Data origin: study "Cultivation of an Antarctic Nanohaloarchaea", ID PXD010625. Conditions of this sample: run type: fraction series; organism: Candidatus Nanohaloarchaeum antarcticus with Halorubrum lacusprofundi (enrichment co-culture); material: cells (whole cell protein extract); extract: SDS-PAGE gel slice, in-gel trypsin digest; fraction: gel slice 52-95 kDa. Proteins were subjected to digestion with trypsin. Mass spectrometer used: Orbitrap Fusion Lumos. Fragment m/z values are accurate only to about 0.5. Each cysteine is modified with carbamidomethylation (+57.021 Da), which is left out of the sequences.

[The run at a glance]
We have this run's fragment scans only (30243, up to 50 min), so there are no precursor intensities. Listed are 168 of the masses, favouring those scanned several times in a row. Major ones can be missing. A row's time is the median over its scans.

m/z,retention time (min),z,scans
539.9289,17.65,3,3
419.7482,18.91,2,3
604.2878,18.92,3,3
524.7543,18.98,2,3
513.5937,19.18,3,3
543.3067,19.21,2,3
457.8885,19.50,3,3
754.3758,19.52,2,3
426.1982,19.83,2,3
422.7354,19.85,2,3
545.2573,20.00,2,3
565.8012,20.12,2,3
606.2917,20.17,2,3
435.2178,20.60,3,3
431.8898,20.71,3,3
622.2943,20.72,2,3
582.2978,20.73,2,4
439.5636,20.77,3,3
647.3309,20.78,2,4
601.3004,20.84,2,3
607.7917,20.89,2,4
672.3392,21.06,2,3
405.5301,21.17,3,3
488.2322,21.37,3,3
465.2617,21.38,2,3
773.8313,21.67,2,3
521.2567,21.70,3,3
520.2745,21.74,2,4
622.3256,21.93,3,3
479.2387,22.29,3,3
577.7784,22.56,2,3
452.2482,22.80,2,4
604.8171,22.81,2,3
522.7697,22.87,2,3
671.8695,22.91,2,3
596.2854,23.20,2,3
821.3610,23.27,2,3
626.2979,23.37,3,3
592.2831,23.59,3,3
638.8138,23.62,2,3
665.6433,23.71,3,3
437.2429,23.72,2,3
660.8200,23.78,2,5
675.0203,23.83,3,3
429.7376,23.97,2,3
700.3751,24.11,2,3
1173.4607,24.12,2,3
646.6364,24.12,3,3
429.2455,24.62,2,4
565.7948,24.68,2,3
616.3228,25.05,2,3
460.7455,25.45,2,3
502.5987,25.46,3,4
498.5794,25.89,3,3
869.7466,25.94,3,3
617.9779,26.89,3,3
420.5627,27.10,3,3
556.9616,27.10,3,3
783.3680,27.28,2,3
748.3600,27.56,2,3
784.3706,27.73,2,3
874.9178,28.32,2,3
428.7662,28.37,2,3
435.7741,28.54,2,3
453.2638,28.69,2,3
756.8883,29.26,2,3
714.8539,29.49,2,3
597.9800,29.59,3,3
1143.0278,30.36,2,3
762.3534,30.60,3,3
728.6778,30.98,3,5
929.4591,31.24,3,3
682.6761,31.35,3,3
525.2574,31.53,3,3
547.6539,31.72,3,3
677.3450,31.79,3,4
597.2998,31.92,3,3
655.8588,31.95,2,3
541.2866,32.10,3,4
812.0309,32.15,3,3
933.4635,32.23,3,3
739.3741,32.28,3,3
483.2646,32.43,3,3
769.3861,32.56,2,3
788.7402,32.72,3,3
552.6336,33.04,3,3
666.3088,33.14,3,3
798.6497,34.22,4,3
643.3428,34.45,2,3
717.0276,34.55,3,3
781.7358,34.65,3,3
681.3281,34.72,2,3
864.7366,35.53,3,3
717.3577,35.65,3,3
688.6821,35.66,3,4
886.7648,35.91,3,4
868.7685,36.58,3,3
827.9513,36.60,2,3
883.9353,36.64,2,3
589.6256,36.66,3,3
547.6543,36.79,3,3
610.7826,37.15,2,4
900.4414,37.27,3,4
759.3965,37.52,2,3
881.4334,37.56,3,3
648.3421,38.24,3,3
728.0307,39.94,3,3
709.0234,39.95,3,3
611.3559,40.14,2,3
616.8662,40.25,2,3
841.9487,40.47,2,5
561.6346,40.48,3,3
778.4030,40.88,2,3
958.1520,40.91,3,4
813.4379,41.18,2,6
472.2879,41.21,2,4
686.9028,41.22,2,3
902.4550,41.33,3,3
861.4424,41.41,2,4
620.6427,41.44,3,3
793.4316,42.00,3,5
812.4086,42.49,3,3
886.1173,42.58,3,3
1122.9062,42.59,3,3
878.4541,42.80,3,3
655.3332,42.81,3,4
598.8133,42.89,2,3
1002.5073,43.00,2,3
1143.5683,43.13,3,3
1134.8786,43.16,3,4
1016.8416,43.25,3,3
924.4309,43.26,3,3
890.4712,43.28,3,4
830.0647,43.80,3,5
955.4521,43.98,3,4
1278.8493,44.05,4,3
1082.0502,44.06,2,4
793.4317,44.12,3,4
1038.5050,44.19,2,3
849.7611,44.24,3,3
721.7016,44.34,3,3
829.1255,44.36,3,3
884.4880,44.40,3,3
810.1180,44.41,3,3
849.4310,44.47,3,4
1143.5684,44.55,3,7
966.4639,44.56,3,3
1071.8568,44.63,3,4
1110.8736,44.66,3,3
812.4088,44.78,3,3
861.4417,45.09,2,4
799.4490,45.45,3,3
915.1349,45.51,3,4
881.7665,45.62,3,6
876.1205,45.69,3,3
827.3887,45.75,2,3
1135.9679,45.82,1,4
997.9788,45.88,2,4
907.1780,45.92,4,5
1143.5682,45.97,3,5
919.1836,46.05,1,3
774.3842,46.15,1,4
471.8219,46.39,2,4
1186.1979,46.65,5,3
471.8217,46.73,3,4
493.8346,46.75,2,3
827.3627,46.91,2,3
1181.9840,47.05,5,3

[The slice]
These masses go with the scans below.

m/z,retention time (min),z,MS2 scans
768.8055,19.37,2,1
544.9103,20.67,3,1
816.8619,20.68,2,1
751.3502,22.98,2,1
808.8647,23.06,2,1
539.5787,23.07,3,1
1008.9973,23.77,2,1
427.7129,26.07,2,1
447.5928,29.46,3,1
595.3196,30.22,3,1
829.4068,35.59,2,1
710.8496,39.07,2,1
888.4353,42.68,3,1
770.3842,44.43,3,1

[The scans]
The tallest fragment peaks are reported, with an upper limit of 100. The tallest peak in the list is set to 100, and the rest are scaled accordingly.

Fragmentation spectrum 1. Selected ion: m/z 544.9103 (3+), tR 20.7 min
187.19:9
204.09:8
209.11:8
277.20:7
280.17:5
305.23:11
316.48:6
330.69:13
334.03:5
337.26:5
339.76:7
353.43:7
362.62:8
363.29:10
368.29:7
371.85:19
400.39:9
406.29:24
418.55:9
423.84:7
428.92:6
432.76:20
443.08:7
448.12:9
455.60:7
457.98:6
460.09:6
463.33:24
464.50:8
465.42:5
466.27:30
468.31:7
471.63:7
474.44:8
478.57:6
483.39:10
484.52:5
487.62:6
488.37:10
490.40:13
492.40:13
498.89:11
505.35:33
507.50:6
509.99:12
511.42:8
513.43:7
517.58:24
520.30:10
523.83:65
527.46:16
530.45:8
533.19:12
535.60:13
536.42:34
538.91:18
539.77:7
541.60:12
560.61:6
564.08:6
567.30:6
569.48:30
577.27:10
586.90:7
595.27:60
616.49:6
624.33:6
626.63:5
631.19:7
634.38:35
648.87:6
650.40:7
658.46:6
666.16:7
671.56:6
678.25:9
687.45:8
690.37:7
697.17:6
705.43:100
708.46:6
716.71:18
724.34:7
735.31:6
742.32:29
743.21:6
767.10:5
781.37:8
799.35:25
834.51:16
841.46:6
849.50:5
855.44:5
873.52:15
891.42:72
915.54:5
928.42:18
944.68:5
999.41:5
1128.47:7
Assignment: HAAGEEM[Oxidation]GEAEVTTGK
ID confidence: secure
Labelled peaks:
y2: 204.09
y3: 305.23
y4: 406.29
y5: 505.35
y6: 634.38
y7: 705.43
y8: 834.51
y9: 891.42
y12(2+): 648.87
b2: 209.11
b3: 280.17
b4: 337.26
b5: 466.27
b6: 595.27
b7: 742.32
b7(2+): 371.85
b8: 799.35
b8(2+): 400.39
b9: 928.42
b10: 999.41
b11: 1128.47
y2-NH3: 187.19
y7-H2O: 687.45
y9-H2O: 873.52
b6-H2O: 577.27
b7-H2O: 724.34
b8-H2O: 781.37
parent-H2O(3+): 538.91
b7 isotope: 743.21

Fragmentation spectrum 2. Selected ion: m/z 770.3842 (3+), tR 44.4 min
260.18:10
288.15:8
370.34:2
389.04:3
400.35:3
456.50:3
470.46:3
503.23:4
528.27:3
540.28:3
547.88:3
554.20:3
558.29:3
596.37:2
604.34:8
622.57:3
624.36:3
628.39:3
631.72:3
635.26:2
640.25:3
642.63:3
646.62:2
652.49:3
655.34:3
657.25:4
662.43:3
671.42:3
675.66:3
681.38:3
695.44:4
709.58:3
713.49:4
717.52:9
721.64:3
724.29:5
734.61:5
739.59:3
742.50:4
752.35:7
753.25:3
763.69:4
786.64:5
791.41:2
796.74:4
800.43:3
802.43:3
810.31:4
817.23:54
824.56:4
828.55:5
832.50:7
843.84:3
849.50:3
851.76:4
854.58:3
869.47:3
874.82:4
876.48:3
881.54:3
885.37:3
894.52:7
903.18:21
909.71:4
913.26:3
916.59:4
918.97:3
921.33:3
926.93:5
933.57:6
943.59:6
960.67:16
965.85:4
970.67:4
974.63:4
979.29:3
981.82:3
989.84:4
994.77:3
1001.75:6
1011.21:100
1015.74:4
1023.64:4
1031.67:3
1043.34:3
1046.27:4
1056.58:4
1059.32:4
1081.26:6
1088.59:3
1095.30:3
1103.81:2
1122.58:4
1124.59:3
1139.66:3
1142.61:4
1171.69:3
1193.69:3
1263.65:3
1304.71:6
Assignment: TWTDGDPWRFLTDLTAIGSR isolated at M+1
ID confidence: secure
Labelled peaks:
y5: 503.23
y6: 604.34
y7: 717.52
y8: 832.50
y9: 933.57
y11: 1193.69
y14(2+): 817.23
y16(2+): 903.18
y17(2+): 960.67
y18(2+): 1011.21
b2: 288.15
a2: 260.18

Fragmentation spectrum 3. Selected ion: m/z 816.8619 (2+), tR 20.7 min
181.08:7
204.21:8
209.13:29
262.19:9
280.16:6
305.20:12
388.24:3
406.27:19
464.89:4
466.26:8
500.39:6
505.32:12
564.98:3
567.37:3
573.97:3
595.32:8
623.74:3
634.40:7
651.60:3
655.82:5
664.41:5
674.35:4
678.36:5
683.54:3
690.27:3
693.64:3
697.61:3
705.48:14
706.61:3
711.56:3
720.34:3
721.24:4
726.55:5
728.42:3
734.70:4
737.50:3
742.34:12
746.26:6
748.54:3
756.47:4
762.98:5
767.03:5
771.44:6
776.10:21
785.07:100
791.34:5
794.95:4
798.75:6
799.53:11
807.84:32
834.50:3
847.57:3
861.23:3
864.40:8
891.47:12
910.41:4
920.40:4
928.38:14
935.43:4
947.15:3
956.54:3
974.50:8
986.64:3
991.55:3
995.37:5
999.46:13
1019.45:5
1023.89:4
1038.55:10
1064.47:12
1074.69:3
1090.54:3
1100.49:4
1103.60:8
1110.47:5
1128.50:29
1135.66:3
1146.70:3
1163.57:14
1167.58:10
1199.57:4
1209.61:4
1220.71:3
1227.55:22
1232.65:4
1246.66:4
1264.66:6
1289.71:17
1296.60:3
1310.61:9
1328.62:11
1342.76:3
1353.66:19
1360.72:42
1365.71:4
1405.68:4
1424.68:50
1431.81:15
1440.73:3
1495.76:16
Same neutral mass as scan 1, in a different charge state and at about the same time. The peaks in common include that scan's y2, y3, y4, y5, y6, y7, y8 and y9.
Assignment: HAAGEEM[Oxidation]GEAEVTTGK
ID confidence: secure
Labelled peaks:
y2: 204.21
y3: 305.20
y4: 406.27
y5: 505.32
y6: 634.40
y7: 705.48
y8: 834.50
y9: 891.47
y10: 1038.55
y11: 1167.58
y12: 1296.60
y13: 1353.66
y14: 1424.68
y15: 1495.76
b2: 209.13
b3: 280.16
b5: 466.26
b6: 595.32
b7: 742.34
b9: 928.38
b10: 999.46
b11: 1128.50
b12: 1227.55
b13: 1328.62
y4-H2O: 388.24
b3-H2O: 262.19
b9-H2O: 910.41
b11-H2O: 1110.47
b12-H2O: 1209.61
b13-H2O: 1310.61
a2: 181.08
a6: 567.37
a11: 1100.49
a12: 1199.57
parent-H2O(2+): 807.84
y7 isotope: 706.61

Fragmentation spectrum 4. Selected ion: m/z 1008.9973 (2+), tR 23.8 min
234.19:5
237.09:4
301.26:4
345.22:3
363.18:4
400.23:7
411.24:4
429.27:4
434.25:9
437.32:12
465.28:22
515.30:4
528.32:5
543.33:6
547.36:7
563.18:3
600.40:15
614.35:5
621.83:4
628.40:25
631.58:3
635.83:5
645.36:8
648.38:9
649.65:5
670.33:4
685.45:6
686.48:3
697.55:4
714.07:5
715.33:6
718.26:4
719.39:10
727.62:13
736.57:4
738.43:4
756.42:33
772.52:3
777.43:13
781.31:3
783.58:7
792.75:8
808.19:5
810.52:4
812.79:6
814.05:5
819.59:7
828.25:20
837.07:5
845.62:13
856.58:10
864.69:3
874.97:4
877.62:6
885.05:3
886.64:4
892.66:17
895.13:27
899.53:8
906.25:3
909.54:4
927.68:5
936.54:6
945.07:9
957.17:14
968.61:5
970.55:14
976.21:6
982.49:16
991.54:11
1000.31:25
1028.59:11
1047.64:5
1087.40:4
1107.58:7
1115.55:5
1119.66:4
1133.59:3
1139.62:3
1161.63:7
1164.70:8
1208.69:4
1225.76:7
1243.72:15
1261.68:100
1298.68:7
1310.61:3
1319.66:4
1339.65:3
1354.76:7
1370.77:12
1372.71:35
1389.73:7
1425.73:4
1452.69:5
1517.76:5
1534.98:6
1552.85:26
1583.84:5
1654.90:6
Assignment: LDVHYQPGHNHATLAESK
ID confidence: secure
Labelled peaks:
y2: 234.19
y3: 363.18
y4: 434.25
y5: 547.36
y6: 648.38
y7: 719.39
y8: 856.58
y9: 970.55
y10: 1107.58
y11: 1164.70
y12: 1261.68
y13: 1389.73
y14: 1552.85
y15(2+): 845.62
y16(2+): 895.13
b4: 465.28
b5: 628.40
b6: 756.42
b9: 1047.64
b10: 1161.63
b11: 1298.68
b14: 1583.84
b15: 1654.90
b15(2+): 828.25
y3-H2O: 345.22
y12-H2O: 1243.72
y13-NH3: 1372.71
b6-H2O: 738.43
b13-H2O: 1452.69
a4: 437.32
a5: 600.40
a10: 1133.59
b16(2+) or b8-H2O: 892.66
parent-H2O(2+): 1000.31

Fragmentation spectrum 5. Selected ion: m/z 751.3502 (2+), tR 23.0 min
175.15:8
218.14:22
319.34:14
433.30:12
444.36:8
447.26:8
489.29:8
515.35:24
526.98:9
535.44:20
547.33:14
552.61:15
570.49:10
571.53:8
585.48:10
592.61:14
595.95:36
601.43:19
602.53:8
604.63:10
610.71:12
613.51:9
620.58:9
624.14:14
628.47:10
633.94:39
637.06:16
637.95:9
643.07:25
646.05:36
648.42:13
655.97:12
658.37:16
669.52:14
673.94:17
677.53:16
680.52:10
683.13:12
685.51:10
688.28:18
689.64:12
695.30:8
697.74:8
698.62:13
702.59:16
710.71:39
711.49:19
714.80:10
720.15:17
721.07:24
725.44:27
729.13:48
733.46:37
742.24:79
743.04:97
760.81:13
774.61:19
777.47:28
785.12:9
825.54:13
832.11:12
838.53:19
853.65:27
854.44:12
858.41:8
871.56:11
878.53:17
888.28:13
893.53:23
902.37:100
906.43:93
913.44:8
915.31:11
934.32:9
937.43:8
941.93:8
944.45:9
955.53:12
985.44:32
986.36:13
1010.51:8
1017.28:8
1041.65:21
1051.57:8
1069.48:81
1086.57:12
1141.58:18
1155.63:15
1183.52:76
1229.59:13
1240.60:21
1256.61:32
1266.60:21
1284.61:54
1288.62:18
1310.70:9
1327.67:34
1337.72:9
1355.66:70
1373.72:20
Assignment: GRFGETEEYNTAK
ID confidence: secure
Labelled peaks:
y2: 218.14
y3: 319.34
y4: 433.30
y6: 725.44
y7: 854.44
y8: 955.53
y10: 1141.58
y11: 1288.62
b5: 547.33
b6: 648.42
b7: 777.47
b8: 906.43
b9: 1069.48
b10: 1183.52
b11: 1284.61
b12: 1355.66
y8-H2O: 937.43
b9-H2O: 1051.57
b11-H2O: 1266.60
parent-H2O(2+): 742.24

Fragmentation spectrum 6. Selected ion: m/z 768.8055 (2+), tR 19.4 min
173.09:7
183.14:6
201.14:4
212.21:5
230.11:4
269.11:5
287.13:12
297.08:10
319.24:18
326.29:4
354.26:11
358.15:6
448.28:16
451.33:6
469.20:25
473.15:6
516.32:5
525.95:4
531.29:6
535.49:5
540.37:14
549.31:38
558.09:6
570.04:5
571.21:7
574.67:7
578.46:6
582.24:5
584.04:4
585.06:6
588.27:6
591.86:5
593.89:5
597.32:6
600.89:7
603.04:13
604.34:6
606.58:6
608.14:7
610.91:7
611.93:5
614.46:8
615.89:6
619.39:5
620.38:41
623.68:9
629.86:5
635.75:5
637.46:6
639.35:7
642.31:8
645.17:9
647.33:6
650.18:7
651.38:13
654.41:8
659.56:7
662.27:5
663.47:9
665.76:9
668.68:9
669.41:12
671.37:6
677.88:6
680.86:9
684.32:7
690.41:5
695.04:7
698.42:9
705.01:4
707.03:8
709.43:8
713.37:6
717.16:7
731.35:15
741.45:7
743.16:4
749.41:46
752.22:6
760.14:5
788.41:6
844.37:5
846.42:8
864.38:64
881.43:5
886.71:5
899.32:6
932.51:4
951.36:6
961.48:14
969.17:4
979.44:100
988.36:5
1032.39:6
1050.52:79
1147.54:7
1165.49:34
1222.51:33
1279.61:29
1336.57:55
Assignment: EAGGGDADDEATEGSR
ID confidence: secure
Labelled peaks:
y3: 319.24
y4: 448.28
y5: 549.31
y6: 620.38
y7: 749.41
y8: 864.38
y9: 979.44
y10: 1050.52
y11: 1165.49
y12: 1222.51
y13: 1279.61
y14: 1336.57
y14(2+): 668.68
b2: 201.14
b9: 788.41
b11: 988.36
y5-H2O: 531.29
y7-H2O: 731.35
y8-H2O: 846.42
y9-H2O: 961.48
y10-H2O: 1032.39
y11-H2O: 1147.54
y12-H2O(2+): 603.04
b2-H2O: 183.14
b4-H2O: 297.08
b5-H2O: 354.26
b6-H2O: 469.20
b7-H2O: 540.37
b10-H2O: 899.32
a2: 173.09
a3: 230.11
a4: 287.13

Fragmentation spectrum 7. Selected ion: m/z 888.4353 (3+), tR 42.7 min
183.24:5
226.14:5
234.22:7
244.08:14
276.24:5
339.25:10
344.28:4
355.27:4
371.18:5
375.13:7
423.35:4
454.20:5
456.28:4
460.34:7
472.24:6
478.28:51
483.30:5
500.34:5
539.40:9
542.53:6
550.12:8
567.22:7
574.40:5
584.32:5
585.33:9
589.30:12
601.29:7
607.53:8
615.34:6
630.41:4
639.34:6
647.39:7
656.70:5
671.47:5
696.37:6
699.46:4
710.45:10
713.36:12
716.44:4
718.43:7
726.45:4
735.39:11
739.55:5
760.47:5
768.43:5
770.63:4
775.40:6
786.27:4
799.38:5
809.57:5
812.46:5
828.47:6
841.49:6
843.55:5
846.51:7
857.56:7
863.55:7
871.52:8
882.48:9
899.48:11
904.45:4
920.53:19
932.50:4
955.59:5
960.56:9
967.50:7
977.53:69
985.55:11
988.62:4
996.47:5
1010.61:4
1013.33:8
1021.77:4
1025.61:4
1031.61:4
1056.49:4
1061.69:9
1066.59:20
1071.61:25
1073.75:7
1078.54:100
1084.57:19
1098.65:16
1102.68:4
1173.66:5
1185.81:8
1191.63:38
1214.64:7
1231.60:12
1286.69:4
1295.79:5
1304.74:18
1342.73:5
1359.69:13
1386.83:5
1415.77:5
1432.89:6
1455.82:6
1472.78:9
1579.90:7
Assignment: ENMPIQWNAFQLITGGQQEPFSK
ID confidence: secure
Labelled peaks:
y2: 234.22
y4: 478.28
y6: 735.39
y8: 920.53
y9: 977.53
y10: 1078.54
y11: 1191.63
y12: 1304.74
y13: 1432.89
y14: 1579.90
b2: 244.08
b3: 375.13
b4: 472.24
b5: 585.33
b6: 713.36
b7: 899.48
b9: 1084.57
b10: 1231.60
b11: 1359.69
b12: 1472.78
y4-H2O: 460.34
y5-H2O: 589.30
y6-NH3: 718.43
y9-NH3: 960.56
y11-H2O: 1173.66
y12-H2O: 1286.69
y13-NH3: 1415.77
b2-H2O: 226.14
b4-H2O: 454.20
b6-NH3: 696.37
b8-NH3: 996.47
b9-H2O: 1066.59
b10-NH3: 1214.64
a7: 871.52
a8: 985.55
y5 or b10-H2O(2+): 607.53

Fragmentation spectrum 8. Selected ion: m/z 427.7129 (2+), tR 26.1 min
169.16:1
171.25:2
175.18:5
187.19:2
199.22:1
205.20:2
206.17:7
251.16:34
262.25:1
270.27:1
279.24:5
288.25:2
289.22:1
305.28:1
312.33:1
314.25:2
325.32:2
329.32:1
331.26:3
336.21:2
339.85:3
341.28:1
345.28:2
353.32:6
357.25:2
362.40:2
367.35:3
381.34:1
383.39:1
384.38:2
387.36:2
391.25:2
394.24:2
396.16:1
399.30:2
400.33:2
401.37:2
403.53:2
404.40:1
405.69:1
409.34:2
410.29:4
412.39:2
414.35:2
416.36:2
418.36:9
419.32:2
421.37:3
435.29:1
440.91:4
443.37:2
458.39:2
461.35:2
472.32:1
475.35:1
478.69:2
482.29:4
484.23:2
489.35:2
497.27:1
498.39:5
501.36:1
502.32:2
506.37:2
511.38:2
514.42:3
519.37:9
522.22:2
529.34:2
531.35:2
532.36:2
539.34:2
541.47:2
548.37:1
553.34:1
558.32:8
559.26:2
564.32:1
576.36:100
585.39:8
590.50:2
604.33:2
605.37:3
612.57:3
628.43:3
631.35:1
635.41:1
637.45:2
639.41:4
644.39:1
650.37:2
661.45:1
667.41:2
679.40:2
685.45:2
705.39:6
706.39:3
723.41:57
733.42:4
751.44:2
Assignment: MFGTSGVR
ID confidence: secure
Labelled peaks:
y1: 175.18
y3: 331.26
y4: 418.36
y5: 519.37
y6: 576.36
y7: 723.41
b2: 279.24
b3: 336.21
y3-NH3: 314.25
y4-NH3: 401.37
y5-NH3: 502.32
y6-H2O: 558.32
y7-H2O: 705.39
a2: 251.16
y6-H2O isotope: 559.26

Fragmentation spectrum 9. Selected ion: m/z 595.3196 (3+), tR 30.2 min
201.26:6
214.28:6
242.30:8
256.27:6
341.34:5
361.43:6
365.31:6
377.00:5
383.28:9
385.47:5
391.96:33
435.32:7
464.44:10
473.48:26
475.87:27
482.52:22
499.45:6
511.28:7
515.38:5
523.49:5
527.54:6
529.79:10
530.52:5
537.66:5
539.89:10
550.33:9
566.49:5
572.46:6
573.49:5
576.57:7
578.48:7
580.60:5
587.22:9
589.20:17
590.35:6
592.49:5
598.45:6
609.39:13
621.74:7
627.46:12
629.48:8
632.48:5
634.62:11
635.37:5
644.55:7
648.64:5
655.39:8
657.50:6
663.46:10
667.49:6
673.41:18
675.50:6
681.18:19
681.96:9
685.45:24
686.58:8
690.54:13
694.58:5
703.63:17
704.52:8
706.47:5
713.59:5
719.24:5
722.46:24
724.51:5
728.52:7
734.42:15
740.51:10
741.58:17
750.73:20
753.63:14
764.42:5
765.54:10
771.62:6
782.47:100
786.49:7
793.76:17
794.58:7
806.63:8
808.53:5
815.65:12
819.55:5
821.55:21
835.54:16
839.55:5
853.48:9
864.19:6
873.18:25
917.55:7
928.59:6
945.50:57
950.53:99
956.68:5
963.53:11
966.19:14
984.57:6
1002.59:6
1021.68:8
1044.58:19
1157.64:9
Assignment: QLGTVQLVYPSANHTR
ID confidence: secure
Labelled peaks:
y5: 598.45
y6: 685.45
y7: 782.47
y7(2+): 391.96
y8: 945.50
y8(2+): 473.48
y9: 1044.58
y10: 1157.64
b2: 242.30
b5: 499.45
b6: 627.46
b7: 740.51
b8: 839.55
b9: 1002.59
b10(2+): 550.33
b12(2+): 629.48
y7-H2O: 764.42
y8-H2O(2+): 464.44
y11-H2O(2+): 634.62
b4-NH3: 383.28
b6-H2O: 609.39
b7-H2O: 722.46
b8-H2O: 821.55
a2: 214.28

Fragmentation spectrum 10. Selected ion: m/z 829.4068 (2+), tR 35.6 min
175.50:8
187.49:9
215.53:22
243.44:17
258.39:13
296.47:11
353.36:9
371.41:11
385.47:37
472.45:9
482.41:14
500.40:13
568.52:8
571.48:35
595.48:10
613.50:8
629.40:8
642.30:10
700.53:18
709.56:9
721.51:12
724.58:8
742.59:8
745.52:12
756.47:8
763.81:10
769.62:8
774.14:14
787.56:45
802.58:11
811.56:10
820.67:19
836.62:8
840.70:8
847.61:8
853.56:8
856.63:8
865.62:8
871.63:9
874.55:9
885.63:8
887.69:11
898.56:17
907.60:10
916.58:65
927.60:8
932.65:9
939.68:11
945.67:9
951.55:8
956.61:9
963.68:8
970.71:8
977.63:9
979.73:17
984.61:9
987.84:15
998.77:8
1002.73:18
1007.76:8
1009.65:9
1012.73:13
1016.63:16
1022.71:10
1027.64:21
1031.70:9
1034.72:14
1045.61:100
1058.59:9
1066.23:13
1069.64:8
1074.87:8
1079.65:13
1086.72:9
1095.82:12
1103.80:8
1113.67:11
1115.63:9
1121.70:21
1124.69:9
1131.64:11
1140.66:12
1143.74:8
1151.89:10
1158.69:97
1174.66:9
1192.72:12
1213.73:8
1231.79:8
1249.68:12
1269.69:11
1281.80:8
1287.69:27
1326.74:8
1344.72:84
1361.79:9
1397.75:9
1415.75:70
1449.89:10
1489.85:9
Assignment: ELAGELEESEWPIR
ID confidence: secure
Labelled peaks:
y3: 385.47
y4: 571.48
y5: 700.53
y6: 787.56
y7: 916.58
y8: 1045.61
y9: 1158.69
y10: 1287.69
y11: 1344.72
y12: 1415.75
b4: 371.41
b5: 500.40
b6: 613.50
b7: 742.59
b8: 871.63
y6-H2O: 769.62
y7-H2O: 898.56
y8-H2O: 1027.64
y9-H2O: 1140.66
y10-H2O: 1269.69
y11-H2O: 1326.74
y12-H2O: 1397.75
b4-H2O: 353.36
b5-H2O: 482.41
b6-H2O: 595.48
b7-H2O: 724.58
b8-H2O: 853.56
b10-H2O: 1069.64
a5: 472.45
parent-H2O(2+): 820.67

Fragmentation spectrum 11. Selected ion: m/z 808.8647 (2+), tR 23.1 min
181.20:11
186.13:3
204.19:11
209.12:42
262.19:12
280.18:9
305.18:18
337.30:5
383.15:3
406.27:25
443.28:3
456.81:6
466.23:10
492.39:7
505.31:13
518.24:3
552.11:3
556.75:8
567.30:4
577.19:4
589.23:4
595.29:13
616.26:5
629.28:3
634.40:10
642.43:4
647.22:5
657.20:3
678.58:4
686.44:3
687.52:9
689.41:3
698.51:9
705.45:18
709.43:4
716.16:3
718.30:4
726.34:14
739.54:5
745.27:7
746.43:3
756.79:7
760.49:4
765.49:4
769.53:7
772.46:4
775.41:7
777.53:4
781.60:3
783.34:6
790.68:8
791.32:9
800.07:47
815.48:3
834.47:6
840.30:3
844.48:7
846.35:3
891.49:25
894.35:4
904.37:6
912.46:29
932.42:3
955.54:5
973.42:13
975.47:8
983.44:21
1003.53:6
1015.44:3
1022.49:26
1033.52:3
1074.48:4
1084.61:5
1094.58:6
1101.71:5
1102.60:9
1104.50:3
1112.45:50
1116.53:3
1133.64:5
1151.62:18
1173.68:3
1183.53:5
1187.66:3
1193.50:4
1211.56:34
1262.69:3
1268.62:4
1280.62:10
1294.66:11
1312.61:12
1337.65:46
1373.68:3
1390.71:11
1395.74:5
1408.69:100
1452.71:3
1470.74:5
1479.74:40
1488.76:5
Against scan 1, the neutral mass is about 15.99 Da lighter. The peaks in common include that scan's y2, y3, y4, y5, y6, y7, y8 and y9. Shifted by that mass: that scan's b7 to 726.34, b8 to 783.34, b9 to 912.46, b10 to 983.44, b11 to 1112.45.
Assignment: HAAGEEMGEAEVTTGK
ID confidence: secure
Labelled peaks:
y2: 204.19
y3: 305.18
y4: 406.27
y5: 505.31
y6: 634.40
y7: 705.45
y8: 834.47
y9: 891.49
y10: 1022.49
y11: 1151.62
y12: 1280.62
y13: 1337.65
y14: 1408.69
y15: 1479.74
b2: 209.12
b3: 280.18
b4: 337.30
b5: 466.23
b6: 595.29
b7: 726.34
b8: 783.34
b9: 912.46
b10: 983.44
b11: 1112.45
b12: 1211.56
b13: 1312.61
b15: 1470.74
y2-H2O: 186.13
y11-H2O: 1133.64
y12-H2O: 1262.69
y14-H2O: 1390.71
b3-H2O: 262.19
b6-H2O: 577.19
b9-H2O: 894.35
b12-H2O: 1193.50
b13-H2O: 1294.66
b15-H2O: 1452.71
a2: 181.20
a6: 567.30
a12: 1183.53
b14-H2O(2+) or a7: 698.51
parent-H2O(2+): 800.07

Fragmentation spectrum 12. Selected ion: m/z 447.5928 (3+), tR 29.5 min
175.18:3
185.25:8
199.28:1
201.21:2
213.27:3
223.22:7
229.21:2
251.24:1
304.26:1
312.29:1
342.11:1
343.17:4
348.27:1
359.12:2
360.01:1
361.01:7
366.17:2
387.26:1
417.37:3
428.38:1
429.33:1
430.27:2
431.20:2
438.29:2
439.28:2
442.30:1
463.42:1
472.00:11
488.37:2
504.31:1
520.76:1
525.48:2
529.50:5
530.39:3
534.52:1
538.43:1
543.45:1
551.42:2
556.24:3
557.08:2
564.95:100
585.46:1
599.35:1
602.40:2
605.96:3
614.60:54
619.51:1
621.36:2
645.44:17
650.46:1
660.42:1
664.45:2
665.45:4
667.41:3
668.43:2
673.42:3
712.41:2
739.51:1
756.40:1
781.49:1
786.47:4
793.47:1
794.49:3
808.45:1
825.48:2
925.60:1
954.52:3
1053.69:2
Assignment: IVADRLANALER
ID confidence: secure
Labelled peaks:
y1: 175.18
y3: 417.37
y5: 602.40
y6: 673.42
y7: 786.47
y8(2+): 472.00
y9(2+): 529.50
y10(2+): 564.95
y11(2+): 614.60
b2: 213.27
a2: 185.25

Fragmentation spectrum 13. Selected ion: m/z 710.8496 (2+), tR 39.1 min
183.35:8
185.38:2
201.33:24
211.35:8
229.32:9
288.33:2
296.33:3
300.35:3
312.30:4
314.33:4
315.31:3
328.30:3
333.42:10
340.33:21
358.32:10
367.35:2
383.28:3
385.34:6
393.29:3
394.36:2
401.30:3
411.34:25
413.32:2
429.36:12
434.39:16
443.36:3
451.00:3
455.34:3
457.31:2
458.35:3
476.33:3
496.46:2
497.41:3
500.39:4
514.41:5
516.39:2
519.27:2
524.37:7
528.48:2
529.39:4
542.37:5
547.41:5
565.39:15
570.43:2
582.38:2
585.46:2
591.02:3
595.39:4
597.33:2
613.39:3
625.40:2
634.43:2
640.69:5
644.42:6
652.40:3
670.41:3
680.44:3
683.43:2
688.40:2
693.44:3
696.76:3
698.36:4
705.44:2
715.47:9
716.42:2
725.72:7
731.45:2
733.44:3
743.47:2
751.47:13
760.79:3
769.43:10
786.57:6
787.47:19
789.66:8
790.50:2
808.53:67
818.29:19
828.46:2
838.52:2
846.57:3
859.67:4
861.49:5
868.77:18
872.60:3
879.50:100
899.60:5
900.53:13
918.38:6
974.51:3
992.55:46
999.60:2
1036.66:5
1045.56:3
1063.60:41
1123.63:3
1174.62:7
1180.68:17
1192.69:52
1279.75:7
Assignment: EVEALAGWMTWK
ID confidence: secure
Labelled peaks:
y2: 333.42
y3: 434.39
y4: 565.39
y5: 751.47
y6: 808.53
y7: 879.50
y8: 992.55
y9: 1063.60
y10: 1192.69
b2: 229.32
b3: 358.32
b4: 429.36
b5: 542.37
b6: 613.39
b7: 670.41
y4-H2O: 547.41
y5-H2O: 733.44
y7-H2O: 861.49
y9-H2O: 1045.56
y10-H2O: 1174.62
b2-H2O: 211.35
b3-H2O: 340.33
b4-H2O: 411.34
b5-H2O: 524.37
b6-H2O: 595.39
b7-H2O: 652.40
b8-H2O: 838.52
a2: 201.33
a4: 401.30
a5: 514.41
a6: 585.46

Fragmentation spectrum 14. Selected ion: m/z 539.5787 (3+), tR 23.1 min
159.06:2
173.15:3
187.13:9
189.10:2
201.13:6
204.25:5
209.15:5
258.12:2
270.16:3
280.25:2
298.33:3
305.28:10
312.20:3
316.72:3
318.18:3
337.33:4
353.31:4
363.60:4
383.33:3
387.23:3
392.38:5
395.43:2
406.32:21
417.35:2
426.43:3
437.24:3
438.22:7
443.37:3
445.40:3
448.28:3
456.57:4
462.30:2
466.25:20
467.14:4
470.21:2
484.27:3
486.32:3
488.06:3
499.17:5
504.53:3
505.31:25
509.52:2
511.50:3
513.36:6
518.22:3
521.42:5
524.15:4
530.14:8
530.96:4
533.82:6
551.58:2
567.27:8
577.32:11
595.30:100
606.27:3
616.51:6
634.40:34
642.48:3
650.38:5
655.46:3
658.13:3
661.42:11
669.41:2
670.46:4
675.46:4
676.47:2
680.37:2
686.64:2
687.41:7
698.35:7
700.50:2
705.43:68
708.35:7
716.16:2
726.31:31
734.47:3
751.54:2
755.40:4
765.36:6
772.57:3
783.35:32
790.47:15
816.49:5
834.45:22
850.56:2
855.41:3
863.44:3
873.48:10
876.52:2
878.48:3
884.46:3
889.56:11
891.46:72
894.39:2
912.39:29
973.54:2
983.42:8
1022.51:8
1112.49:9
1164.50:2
The same neutral mass as scan 11, at another charge and at about the same time. The peaks in common include scan 11's y3, y4, y5, y6, y7, y8, y9 and y10.
Assignment: HAAGEEMGEAEVTTGK
ID confidence: secure
Labelled peaks:
y2: 204.25
y3: 305.28
y4: 406.32
y5: 505.31
y6: 634.40
y7: 705.43
y8: 834.45
y9: 891.46
y10: 1022.51
y13(2+): 669.41
b2: 209.15
b3: 280.25
b5: 466.25
b6: 595.30
b7: 726.31
b8: 783.35
b9: 912.39
b10: 983.42
b11: 1112.49
b12(2+): 606.27
y2-NH3: 187.13
y7-H2O: 687.41
y9-H2O: 873.48
b6-H2O: 577.32
b7-H2O: 708.35
b8-H2O: 765.36
b9-H2O: 894.39
a6 or y11-H2O(2+): 567.27
b5 isotope: 467.14

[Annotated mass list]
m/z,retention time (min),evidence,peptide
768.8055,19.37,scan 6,EAGGGDADDEATEGSR
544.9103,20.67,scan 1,HAAGEEM[Oxidation]GEAEVTTGK
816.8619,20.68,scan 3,HAAGEEM[Oxidation]GEAEVTTGK
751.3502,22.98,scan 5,GRFGETEEYNTAK
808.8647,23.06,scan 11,HAAGEEMGEAEVTTGK
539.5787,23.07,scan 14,HAAGEEMGEAEVTTGK
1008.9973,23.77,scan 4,LDVHYQPGHNHATLAESK
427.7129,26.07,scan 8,MFGTSGVR
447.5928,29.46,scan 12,IVADRLANALER
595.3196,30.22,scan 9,QLGTVQLVYPSANHTR
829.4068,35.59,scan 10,ELAGELEESEWPIR
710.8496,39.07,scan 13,EVEALAGWMTWK
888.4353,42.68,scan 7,ENMPIQWNAFQLITGGQQEPFSK
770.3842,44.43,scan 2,TWTDGDPWRFLTDLTAIGSR isolated at M+1